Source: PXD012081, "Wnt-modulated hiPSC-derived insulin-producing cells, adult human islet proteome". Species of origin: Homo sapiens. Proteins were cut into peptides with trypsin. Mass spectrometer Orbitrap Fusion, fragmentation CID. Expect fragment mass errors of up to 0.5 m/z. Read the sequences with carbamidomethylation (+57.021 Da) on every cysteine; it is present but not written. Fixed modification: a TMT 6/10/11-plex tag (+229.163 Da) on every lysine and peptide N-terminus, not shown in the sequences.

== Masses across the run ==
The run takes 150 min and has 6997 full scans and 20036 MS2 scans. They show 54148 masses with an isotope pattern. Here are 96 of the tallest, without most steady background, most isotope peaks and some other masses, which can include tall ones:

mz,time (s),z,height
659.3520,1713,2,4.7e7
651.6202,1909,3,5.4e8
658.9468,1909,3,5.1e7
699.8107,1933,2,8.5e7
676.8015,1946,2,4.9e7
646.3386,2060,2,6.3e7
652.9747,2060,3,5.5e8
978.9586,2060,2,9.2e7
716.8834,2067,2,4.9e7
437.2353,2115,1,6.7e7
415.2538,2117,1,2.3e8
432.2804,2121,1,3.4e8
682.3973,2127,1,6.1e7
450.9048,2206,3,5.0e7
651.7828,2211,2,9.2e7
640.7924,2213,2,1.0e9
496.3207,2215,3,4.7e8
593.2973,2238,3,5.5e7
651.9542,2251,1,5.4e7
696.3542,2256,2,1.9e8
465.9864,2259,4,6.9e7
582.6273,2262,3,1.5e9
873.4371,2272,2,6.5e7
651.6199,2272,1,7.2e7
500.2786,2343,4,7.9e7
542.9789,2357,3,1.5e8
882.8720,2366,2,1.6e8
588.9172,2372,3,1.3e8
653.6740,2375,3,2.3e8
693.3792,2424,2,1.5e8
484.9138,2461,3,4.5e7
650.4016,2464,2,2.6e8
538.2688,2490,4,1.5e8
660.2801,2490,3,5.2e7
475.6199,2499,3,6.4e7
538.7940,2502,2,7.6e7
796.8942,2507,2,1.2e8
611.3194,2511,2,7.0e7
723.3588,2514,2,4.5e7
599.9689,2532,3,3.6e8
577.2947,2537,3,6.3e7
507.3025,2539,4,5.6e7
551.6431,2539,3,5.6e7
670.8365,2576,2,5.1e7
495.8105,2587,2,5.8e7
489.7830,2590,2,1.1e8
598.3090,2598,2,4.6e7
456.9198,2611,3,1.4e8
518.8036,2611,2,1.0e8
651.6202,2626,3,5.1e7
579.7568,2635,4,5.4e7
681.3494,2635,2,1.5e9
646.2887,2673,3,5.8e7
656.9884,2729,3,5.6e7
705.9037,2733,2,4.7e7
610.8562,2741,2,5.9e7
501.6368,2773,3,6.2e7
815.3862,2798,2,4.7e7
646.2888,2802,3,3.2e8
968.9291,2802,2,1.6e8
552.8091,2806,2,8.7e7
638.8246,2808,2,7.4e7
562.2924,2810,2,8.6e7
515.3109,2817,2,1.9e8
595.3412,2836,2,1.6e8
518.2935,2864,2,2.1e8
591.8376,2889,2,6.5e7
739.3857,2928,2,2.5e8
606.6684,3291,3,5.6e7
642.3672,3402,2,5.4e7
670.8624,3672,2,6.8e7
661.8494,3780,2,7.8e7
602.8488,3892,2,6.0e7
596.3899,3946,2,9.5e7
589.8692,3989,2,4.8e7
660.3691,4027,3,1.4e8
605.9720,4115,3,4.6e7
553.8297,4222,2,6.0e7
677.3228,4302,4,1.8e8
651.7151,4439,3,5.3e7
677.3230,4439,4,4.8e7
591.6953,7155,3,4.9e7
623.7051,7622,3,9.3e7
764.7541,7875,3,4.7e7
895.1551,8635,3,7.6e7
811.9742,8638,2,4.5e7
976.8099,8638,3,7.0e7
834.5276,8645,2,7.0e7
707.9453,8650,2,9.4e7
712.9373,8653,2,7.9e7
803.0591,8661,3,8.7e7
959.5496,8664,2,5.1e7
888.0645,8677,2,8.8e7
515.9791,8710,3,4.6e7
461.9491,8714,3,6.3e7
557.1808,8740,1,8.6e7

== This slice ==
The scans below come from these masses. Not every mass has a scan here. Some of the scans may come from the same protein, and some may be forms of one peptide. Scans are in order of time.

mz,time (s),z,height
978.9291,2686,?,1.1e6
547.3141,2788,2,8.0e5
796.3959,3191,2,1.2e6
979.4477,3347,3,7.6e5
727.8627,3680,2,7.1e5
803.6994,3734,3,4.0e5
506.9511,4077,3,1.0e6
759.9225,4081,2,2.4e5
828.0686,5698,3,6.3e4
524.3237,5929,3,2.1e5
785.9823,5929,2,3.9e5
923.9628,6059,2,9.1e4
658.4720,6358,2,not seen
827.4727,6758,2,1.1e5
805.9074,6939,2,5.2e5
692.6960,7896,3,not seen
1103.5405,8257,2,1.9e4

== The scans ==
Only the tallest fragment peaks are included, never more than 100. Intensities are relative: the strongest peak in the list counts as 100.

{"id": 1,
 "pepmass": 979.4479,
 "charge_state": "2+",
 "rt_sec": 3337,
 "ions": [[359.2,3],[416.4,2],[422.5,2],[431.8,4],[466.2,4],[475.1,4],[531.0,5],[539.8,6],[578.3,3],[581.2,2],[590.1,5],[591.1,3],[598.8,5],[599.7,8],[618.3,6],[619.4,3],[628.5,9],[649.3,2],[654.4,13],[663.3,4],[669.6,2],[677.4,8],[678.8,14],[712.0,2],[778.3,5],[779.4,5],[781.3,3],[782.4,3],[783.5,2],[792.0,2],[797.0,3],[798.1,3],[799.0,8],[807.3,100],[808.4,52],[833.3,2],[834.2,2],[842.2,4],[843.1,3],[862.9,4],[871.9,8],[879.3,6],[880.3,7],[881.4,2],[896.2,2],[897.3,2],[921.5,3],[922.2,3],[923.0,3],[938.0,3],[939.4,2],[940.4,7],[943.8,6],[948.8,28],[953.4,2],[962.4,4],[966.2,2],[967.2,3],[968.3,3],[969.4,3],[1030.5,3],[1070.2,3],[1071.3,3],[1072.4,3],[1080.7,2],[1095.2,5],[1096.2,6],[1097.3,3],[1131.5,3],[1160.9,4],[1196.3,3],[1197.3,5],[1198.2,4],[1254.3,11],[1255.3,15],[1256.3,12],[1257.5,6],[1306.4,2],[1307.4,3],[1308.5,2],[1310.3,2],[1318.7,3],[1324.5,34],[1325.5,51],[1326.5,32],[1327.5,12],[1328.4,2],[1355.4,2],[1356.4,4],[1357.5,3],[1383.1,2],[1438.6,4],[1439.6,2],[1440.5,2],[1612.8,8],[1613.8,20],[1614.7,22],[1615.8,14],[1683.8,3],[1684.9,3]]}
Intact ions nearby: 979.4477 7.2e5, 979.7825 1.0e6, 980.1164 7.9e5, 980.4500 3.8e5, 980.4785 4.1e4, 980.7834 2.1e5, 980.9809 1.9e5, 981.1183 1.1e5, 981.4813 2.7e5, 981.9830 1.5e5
Identified fragments: no assignments
Best hit: none found

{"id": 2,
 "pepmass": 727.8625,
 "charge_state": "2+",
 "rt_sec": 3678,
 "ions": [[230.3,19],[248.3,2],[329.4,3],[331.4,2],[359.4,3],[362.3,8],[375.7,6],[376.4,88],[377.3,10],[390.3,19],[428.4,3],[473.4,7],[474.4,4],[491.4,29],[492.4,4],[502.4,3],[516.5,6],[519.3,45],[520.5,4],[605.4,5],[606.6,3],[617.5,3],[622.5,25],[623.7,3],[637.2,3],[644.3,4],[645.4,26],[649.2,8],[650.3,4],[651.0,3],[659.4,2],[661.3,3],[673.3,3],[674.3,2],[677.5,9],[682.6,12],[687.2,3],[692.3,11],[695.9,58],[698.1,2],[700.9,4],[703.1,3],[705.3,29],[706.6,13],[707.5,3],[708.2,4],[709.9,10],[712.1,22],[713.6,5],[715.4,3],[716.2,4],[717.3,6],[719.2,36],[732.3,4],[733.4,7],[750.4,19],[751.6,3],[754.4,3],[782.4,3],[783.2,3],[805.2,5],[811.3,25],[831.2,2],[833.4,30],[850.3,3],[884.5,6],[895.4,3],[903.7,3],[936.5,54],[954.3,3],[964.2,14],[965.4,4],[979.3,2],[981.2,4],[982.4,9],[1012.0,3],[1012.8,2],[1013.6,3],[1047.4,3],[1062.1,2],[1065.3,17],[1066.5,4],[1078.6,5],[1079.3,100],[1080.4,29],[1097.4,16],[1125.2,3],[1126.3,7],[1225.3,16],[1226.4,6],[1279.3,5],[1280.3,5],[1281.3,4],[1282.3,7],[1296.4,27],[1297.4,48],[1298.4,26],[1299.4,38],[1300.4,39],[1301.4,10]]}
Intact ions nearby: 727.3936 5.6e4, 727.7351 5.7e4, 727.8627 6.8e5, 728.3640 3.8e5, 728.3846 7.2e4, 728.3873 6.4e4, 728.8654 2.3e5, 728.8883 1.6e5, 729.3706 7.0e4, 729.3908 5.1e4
Identified fragments: 376.4: y1 +K; 491.4: y2 +D; 622.5: y3 +M; 750.4: y4 +Q; 375.7: y4++; 936.5: y5 +W; 390.3: b1 +C; 519.3: b2 +E; 705.3: b3 +W; 833.4: b4 +Q; 359.4: y1-NH3; 473.4: y2-H2O; 605.4: y3-NH3; 733.4: y4-NH3; 362.3: a1; 677.5: a3; 719.2: precursor-H2O++; 377.3: y1 iso1; 492.4: y2 iso1; 520.5: b2 iso1
Best hit: CEWQMDK (prob. 0.99)
Protein: Integrator complex subunit 10 (INTS10, Q9NVR2)

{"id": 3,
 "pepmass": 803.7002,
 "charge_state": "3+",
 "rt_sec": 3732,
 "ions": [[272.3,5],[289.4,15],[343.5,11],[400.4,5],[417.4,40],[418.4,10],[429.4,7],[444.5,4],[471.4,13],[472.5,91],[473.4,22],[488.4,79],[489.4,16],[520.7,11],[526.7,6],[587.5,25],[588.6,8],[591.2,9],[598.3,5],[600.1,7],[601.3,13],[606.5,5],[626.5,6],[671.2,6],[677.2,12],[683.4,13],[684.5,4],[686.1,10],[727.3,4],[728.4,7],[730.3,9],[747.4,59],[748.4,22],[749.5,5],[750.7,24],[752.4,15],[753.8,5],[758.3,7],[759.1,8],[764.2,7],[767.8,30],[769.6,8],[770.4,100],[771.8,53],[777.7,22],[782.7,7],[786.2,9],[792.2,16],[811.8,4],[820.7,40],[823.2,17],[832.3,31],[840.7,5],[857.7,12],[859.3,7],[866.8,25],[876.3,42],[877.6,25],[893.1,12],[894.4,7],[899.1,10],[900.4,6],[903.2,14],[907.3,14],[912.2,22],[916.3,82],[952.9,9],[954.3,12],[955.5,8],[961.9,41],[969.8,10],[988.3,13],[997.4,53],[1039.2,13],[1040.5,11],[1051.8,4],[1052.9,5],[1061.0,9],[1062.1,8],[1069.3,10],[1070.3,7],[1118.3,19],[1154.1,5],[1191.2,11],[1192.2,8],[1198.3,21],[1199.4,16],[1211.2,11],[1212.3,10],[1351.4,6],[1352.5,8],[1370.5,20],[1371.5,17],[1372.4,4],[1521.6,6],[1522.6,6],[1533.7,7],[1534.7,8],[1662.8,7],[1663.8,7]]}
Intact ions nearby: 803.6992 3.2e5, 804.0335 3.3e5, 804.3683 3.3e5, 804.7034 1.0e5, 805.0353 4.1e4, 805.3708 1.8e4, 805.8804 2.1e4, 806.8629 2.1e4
Identified fragments: 289.4: y2 +NR; 417.4: y3 +Q; 488.4: y4 +A; 587.5: y5 +V; 747.4: y6 +C; 876.3: y7 +E; 606.5: y10++ +GDY; 728.4: y12++ +DE; 771.8: y13++ +S; 820.7: y14++ +P; 969.8: y18++; 472.5: b2 +LE; 626.5: b4 +PG; 683.4: b5 +G; 770.4: b6 +S; 600.1: b10++; 1370.5: b12 +GD; 686.1: b12++; 1533.7: b13 +Y; 767.8: b13++; 1662.8: b14 +E; 832.3: b14++; 961.9: b16++ +CV; 997.4: b17++ +A; 1061.0: b18++ +Q; 1118.3: b19++ +N; 730.3: y6-NH3; 859.3: y7-NH3; 752.4: b6-H2O; 823.2: b14-H2O++; 912.2: b15++ or y17-H2O++; 418.4: y3 iso1; 473.4: b2 iso1; 489.4: y4 iso1; 588.6: y5 iso1; 684.5: b5 iso1; 748.4: y6 iso1; 1371.5: b12 iso1; 1534.7: b13 iso1; 1663.8: b14 iso1
Best hit: LEPGGSPSDEGDYECVAQNR (prob. 0.99)
Protein: Immunoglobulin superfamily DCC subclass member 3 (IGDCC3, Q8IVU1)

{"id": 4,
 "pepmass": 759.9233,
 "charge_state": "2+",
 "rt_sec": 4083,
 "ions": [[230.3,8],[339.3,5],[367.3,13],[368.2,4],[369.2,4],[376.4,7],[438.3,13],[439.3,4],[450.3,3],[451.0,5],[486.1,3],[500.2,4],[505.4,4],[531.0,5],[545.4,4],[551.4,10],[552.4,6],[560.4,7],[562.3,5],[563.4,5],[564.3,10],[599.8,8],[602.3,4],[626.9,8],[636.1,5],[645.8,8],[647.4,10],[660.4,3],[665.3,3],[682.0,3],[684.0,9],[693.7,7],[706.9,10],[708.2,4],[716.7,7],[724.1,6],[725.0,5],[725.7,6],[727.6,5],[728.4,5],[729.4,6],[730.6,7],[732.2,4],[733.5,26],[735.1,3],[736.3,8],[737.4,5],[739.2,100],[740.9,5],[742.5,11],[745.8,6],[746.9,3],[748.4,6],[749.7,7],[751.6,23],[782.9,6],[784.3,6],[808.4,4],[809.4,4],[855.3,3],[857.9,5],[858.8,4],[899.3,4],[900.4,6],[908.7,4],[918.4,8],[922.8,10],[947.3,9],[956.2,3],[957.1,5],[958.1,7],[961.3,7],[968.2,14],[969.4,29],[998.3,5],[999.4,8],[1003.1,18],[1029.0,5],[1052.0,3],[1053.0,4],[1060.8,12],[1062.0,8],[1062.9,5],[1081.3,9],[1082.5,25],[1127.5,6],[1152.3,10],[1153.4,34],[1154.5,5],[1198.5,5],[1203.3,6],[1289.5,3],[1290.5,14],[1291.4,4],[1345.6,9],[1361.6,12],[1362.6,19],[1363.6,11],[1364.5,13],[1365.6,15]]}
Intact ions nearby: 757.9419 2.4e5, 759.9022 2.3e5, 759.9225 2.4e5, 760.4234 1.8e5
Identified fragments: 968.2: y8; 1081.3: y9 +L; 1152.3: y10 +A; 367.3: b1 +H; 438.3: b2 +A; 551.4: b3 +L; 736.3: b5 +GQ; 368.2: b1 iso1; 439.3: b2 iso1; 737.4: b5 iso1
Best hit: HALGQYVQAFR (prob. 0.90)
Protein: General transcription factor 3C polypeptide 3 (GTF3C3, Q9Y5Q9)

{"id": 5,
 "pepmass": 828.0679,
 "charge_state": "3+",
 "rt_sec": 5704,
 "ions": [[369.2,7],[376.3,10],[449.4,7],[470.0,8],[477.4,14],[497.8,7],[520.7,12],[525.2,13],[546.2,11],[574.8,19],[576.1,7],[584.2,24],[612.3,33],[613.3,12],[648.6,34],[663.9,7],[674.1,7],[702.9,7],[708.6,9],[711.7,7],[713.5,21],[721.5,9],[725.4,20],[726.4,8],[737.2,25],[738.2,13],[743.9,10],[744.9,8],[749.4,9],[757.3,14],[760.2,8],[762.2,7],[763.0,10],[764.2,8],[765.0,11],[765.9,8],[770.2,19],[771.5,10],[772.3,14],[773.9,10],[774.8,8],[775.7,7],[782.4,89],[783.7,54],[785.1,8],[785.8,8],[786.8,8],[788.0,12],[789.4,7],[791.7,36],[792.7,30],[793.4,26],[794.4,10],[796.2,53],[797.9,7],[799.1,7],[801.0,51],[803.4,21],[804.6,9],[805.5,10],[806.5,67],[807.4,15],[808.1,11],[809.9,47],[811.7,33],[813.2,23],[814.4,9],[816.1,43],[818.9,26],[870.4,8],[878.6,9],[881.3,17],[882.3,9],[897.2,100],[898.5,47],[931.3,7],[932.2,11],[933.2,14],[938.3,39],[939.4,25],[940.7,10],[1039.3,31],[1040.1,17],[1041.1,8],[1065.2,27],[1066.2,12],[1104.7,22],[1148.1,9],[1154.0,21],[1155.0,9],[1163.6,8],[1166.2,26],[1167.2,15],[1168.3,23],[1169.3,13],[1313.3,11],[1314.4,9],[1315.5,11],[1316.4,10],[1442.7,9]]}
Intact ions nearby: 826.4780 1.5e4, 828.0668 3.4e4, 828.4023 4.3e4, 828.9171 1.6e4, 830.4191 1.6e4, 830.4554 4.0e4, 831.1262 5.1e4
Identified fragments: 525.2: y4; 612.3: y5 +S; 725.4: y6 +L; 782.4: y7 +G; 881.3: y8 +V; 938.3: y9 +G; 1039.3: y10 +T; 1168.3: y11 +E; 1315.5: y12 +F; 708.6: y13++ +T; 737.2: b4; 369.2: b4++; 897.2: b5 +C; 1065.2: b7 +PA; 1166.2: b8 +T; 1313.3: b9 +F; 772.3: b11++ +ET; 801.0: b12++ +G; 878.6: b14++ +VG; 1154.0: b19++; 791.7: b12-H2O++; 613.3: y5 iso1; 726.4: y6 iso1; 738.2: b4 iso1; 882.3: y8 iso1; 939.4: y9 iso1; 1040.1: y10 iso1; 1066.2: b7 iso1; 1167.2: b8 iso1; 1169.3: y11 iso1; 1314.4: b9 iso1; 1316.4: y12 iso1
Best hit: SCPYCPATFETGVGLSNHVR selected as M+1 (prob. 0.99)
Protein: Zinc finger protein 644 (ZNF644, Q9H582)

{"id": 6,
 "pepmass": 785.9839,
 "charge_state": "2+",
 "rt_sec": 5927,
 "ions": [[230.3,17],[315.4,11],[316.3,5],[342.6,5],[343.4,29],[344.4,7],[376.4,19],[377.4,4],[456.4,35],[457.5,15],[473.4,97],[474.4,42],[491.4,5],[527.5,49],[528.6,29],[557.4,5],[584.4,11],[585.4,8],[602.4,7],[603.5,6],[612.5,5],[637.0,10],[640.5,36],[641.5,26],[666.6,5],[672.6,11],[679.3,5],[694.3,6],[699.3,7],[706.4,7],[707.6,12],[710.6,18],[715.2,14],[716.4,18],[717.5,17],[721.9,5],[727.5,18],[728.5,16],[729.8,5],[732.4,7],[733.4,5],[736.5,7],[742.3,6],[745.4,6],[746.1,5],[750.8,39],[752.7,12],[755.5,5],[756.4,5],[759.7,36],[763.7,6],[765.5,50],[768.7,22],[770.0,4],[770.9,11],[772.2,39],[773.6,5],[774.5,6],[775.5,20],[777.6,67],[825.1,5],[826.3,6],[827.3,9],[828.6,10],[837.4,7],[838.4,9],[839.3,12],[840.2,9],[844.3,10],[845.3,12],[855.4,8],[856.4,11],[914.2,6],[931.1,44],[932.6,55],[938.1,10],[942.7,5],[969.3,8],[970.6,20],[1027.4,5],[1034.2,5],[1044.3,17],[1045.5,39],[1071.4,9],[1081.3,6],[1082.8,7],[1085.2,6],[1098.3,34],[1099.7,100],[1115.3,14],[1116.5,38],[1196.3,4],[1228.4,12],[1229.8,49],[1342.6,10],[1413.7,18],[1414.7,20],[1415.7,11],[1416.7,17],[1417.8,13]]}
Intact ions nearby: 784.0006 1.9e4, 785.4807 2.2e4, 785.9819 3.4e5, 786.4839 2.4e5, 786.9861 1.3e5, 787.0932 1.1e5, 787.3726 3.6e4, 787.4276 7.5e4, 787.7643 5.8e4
Identified fragments: 376.4: y1 +K; 473.4: y2 +P; 602.4: y3 +E; 716.4: y4 +N; 343.4: b1 +I; 456.4: b2 +L; 527.5: b3 +A; 640.5: b4 +L; 727.5: b5 +S; 584.4: y3-H2O; 315.4: a1; 612.5: a4; 377.4: y1 iso1; 474.4: y2 iso1
Best hit: ILALSQNEPK (prob. 0.99)
Protein: Soluble lamin-associated protein of 75 kDa (FAM169A, Q9Y6X4)

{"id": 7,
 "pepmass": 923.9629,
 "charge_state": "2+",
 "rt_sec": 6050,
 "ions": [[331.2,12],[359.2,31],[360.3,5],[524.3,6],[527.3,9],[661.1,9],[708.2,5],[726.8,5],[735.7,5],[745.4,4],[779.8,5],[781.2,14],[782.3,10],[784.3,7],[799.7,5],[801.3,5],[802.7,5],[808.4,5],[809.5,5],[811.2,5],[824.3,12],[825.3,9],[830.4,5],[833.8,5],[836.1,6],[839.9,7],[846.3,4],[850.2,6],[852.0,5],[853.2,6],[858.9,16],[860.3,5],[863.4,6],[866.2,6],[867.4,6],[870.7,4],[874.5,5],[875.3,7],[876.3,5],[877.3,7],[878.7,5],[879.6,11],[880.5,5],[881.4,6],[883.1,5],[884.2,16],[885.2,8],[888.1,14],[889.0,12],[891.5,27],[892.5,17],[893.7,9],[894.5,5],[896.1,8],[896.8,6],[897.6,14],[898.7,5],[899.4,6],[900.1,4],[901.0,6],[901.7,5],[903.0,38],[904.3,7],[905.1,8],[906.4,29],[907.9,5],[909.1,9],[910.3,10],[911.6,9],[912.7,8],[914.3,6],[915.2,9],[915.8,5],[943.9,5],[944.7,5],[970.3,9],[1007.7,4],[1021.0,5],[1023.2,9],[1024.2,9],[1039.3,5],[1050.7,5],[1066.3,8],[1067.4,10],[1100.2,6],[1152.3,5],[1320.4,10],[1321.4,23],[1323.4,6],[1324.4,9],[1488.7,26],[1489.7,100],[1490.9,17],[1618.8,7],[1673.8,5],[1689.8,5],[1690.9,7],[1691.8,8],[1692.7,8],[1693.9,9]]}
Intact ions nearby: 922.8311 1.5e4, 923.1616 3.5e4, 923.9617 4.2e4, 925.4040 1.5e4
Identified fragments: 524.3: y3 +YWR; 781.2: y5 +QE; 910.3: y6 +E; 1023.2: y7 +I; 1152.3: y8 +E; 1320.4: y10 +PA; 661.1: y10++; 1488.7: y12 +PA; 359.2: b1 +E; 527.3: b3 +PA; 824.3: b6 +PAE; 331.2: a1; 915.2: precursor-H2O++; 360.3: b1 iso1
Best hit: EPAPAEIEQEYWR (prob. 0.99)
Protein: Protein Jumonji (JARID2, Q92833)

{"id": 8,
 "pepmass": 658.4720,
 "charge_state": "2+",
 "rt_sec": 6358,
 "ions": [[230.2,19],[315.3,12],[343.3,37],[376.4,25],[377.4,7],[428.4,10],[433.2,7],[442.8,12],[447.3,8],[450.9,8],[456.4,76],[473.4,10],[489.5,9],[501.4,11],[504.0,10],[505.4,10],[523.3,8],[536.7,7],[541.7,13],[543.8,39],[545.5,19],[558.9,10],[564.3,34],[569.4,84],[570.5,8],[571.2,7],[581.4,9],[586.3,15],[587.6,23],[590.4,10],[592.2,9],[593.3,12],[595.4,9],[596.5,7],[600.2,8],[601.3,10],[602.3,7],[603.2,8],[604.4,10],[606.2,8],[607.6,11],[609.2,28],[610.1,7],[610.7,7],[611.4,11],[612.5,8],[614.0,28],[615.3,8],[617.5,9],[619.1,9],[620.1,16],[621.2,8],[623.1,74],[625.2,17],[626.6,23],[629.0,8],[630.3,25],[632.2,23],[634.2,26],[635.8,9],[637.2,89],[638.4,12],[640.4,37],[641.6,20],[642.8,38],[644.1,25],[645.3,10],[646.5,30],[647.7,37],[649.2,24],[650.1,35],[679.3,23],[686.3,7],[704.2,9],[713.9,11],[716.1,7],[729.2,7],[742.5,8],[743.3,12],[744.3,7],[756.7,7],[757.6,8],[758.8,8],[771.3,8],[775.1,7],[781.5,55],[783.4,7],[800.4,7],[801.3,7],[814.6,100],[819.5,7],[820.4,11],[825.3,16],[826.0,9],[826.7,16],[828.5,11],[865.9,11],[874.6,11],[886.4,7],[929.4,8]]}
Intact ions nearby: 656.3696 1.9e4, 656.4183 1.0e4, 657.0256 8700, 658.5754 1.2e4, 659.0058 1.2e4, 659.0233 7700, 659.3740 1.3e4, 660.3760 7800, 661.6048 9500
Identified fragments: no assignments
Best hit: unidentified

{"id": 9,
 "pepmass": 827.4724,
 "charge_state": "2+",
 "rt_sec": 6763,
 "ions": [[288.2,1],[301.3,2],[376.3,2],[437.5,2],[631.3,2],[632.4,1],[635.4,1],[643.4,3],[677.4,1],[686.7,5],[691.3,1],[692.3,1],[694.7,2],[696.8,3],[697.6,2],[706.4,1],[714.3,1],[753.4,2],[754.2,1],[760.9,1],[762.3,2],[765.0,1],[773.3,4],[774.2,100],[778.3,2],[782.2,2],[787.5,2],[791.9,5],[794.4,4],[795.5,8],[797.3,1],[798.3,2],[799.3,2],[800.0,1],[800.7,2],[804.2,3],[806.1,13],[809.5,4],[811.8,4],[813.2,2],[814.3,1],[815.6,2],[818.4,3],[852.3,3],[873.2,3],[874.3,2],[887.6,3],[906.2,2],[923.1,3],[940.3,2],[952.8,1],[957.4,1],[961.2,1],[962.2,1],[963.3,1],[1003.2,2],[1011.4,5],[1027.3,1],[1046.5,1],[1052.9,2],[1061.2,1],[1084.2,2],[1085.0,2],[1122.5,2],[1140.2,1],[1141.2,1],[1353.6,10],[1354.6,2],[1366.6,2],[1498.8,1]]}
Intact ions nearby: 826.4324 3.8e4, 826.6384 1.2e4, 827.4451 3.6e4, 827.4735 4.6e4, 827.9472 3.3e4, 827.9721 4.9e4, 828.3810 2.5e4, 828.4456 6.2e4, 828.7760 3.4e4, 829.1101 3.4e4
Identified fragments: 1011.4: y9; 1353.6: y13; 301.3: b1 +A; 643.4: b5; 940.3: b8 +PTV; 795.5: y7-H2O; 818.4: precursor-H2O++; 1354.6: y13 iso1
Best hit: APSSAPTVSLPELR (prob. 0.90)
Protein: Isoform 4 of Thiosulfate:glutathione sulfurtransferase (TSTD1, Q8NFU3-4)

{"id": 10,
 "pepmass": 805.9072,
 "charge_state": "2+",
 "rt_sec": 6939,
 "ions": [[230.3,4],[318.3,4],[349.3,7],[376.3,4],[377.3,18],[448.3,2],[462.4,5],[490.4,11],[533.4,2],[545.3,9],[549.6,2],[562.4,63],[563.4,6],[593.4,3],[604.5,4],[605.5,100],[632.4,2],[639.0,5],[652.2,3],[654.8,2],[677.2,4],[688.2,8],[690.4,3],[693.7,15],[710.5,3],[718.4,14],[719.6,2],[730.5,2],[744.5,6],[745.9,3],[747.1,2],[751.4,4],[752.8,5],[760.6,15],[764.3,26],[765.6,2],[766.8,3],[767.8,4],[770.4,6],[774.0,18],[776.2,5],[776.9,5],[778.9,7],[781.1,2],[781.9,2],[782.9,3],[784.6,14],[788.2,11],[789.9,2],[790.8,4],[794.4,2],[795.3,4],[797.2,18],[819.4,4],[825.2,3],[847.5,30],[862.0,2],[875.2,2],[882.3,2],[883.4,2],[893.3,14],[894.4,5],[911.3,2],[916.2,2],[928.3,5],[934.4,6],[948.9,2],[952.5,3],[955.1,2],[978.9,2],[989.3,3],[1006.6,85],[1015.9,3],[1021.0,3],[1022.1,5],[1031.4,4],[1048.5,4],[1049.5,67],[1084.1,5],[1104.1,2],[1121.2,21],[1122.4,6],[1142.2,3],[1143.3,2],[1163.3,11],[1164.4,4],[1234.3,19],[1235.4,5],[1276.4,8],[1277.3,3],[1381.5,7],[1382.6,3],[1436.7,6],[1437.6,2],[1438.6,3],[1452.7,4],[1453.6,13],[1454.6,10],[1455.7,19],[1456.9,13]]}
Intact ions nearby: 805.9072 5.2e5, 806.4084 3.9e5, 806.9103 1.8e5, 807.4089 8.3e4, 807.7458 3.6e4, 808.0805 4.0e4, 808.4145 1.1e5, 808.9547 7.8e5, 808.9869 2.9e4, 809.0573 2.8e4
Identified fragments: 448.3: y3 +LCR; 562.4: y4 +N; 677.2: y5 +D; 764.3: y6 +S; 893.3: y7 +E; 1006.6: y8 +L; 1121.2: y9 +D; 1234.3: y10 +I; 377.3: b1 +F; 490.4: b2 +I; 605.5: b3 +D; 718.4: b4 +L; 847.5: b5 +E; 934.4: b6 +S; 1049.5: b7 +D; 1163.3: b8 +N; 1436.7: b10 +LC; 545.3: y4-NH3; 349.3: a1; 462.4: a2; 690.4: a4; 797.2: precursor-H2O++; 563.4: y4 iso1; 719.6: b4 iso1; 894.4: y7 iso1; 1122.4: y9 iso1; 1164.4: b8 iso1; 1235.4: y10 iso1; 1437.6: b10 iso1
Best hit: FIDLESDNLCR (prob. 0.99)
Protein: Procollagen C-endopeptidase enhancer 2 (PCOLCE2, Q9UKZ9)

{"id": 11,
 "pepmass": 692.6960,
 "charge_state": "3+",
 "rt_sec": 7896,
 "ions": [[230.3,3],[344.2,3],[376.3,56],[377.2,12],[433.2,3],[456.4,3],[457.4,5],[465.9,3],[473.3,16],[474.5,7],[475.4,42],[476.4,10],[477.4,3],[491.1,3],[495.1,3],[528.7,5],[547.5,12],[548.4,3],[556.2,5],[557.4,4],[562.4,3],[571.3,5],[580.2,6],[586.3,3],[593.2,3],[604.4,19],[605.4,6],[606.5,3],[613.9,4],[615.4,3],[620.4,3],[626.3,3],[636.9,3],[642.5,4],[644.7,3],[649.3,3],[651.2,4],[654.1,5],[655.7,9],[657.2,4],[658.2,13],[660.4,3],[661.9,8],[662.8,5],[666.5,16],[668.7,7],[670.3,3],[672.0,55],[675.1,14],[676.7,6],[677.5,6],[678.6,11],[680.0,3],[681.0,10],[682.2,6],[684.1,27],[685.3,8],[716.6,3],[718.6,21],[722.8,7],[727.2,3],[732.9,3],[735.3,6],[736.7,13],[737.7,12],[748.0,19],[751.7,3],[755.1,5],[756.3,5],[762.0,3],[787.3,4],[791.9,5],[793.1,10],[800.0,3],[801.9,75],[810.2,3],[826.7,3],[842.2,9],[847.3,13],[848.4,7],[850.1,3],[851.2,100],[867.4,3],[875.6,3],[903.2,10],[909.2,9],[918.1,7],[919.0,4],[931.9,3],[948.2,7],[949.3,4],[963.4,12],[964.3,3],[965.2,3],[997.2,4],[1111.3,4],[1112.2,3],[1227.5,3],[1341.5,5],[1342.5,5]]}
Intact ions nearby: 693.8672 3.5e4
Identified fragments: 376.3: y1 +K; 475.4: y2 +V; 604.4: y3 +E; 735.3: y4 +M; 615.4: y8++; 344.2: b1 +N; 571.3: b3 +IN; 736.7: b10++; 851.2: b12++ +EV; 666.5: b4-H2O; 547.5: b7-H2O++; 842.2: b12-H2O++; 377.2: y1 iso1; 476.4: y2 iso1; 605.4: y3 iso1
Best hit: NINIYTYDDMEVK (prob. 0.99)
Protein: Stathmin-2 (STMN2, Q93045)

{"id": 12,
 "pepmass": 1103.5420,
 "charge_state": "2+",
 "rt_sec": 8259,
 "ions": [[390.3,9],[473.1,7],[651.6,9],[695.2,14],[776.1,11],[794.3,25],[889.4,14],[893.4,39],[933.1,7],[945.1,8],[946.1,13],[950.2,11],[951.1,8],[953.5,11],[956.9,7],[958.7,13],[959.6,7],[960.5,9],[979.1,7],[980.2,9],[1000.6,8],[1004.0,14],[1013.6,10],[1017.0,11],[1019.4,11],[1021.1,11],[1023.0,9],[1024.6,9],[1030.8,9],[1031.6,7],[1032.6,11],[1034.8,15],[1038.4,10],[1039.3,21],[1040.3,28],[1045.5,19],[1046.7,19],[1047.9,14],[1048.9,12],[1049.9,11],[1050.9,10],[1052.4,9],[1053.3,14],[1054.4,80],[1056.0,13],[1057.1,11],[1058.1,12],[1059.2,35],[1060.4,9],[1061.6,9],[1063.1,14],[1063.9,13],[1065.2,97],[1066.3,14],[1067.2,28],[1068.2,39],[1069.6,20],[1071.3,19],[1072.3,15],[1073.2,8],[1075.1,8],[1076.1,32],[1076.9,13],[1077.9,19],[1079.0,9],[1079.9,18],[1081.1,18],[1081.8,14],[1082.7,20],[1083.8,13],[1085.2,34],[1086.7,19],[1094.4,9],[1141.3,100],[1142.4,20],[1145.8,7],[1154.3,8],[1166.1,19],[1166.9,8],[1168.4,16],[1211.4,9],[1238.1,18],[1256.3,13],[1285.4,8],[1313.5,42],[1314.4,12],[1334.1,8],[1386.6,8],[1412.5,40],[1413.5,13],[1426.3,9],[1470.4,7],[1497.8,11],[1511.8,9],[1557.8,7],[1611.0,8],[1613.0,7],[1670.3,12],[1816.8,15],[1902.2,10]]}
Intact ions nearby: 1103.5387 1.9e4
Identified fragments: 1040.3: y8; 1141.3: y9 +T; 1256.3: y10 +D; 1313.5: y11 +G; 1412.5: y12 +V; 1816.8: y16; 695.2: b4; 794.3: b5 +V; 893.4: b6 +V; 950.2: b7 +G; 1094.4: precursor-H2O++; 951.1: b7 iso1; 1142.4: y9 iso1; 1314.4: y11 iso1; 1413.5: y12 iso1
Best hit: CFGTVVGDTPAYLYEER (prob. 0.99)
Protein: Ribitol 5-phosphate transferase FKRP (FKRP, Q9H9S5)

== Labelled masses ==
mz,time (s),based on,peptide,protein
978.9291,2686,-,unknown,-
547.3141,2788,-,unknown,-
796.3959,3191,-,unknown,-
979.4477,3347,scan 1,unknown,-
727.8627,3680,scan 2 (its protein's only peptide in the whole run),CEWQMDK,INTS10 (rests on one peptide)
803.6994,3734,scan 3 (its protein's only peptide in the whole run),LEPGGSPSDEGDYECVAQNR,IGDCC3 (rests on one peptide)
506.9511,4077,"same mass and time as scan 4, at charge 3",HALGQYVQAFR,GTF3C3
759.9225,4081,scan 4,HALGQYVQAFR,GTF3C3
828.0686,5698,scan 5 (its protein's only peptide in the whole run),SCPYCPATFETGVGLSNHVR selected as M+1,ZNF644 (rests on one peptide)
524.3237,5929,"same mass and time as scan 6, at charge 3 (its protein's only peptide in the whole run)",ILALSQNEPK,FAM169A (rests on one peptide)
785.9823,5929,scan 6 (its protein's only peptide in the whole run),ILALSQNEPK,FAM169A (rests on one peptide)
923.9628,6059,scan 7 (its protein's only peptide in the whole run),EPAPAEIEQEYWR,JARID2 (rests on one peptide)
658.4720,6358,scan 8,unknown,-
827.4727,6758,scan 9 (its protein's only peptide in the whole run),APSSAPTVSLPELR,TSTD1 (rests on one peptide)
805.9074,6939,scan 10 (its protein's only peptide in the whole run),FIDLESDNLCR,PCOLCE2 (rests on one peptide)
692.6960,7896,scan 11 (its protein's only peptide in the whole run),NINIYTYDDMEVK,STMN2 (rests on one peptide)
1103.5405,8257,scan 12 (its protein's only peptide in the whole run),CFGTVVGDTPAYLYEER,FKRP (rests on one peptide)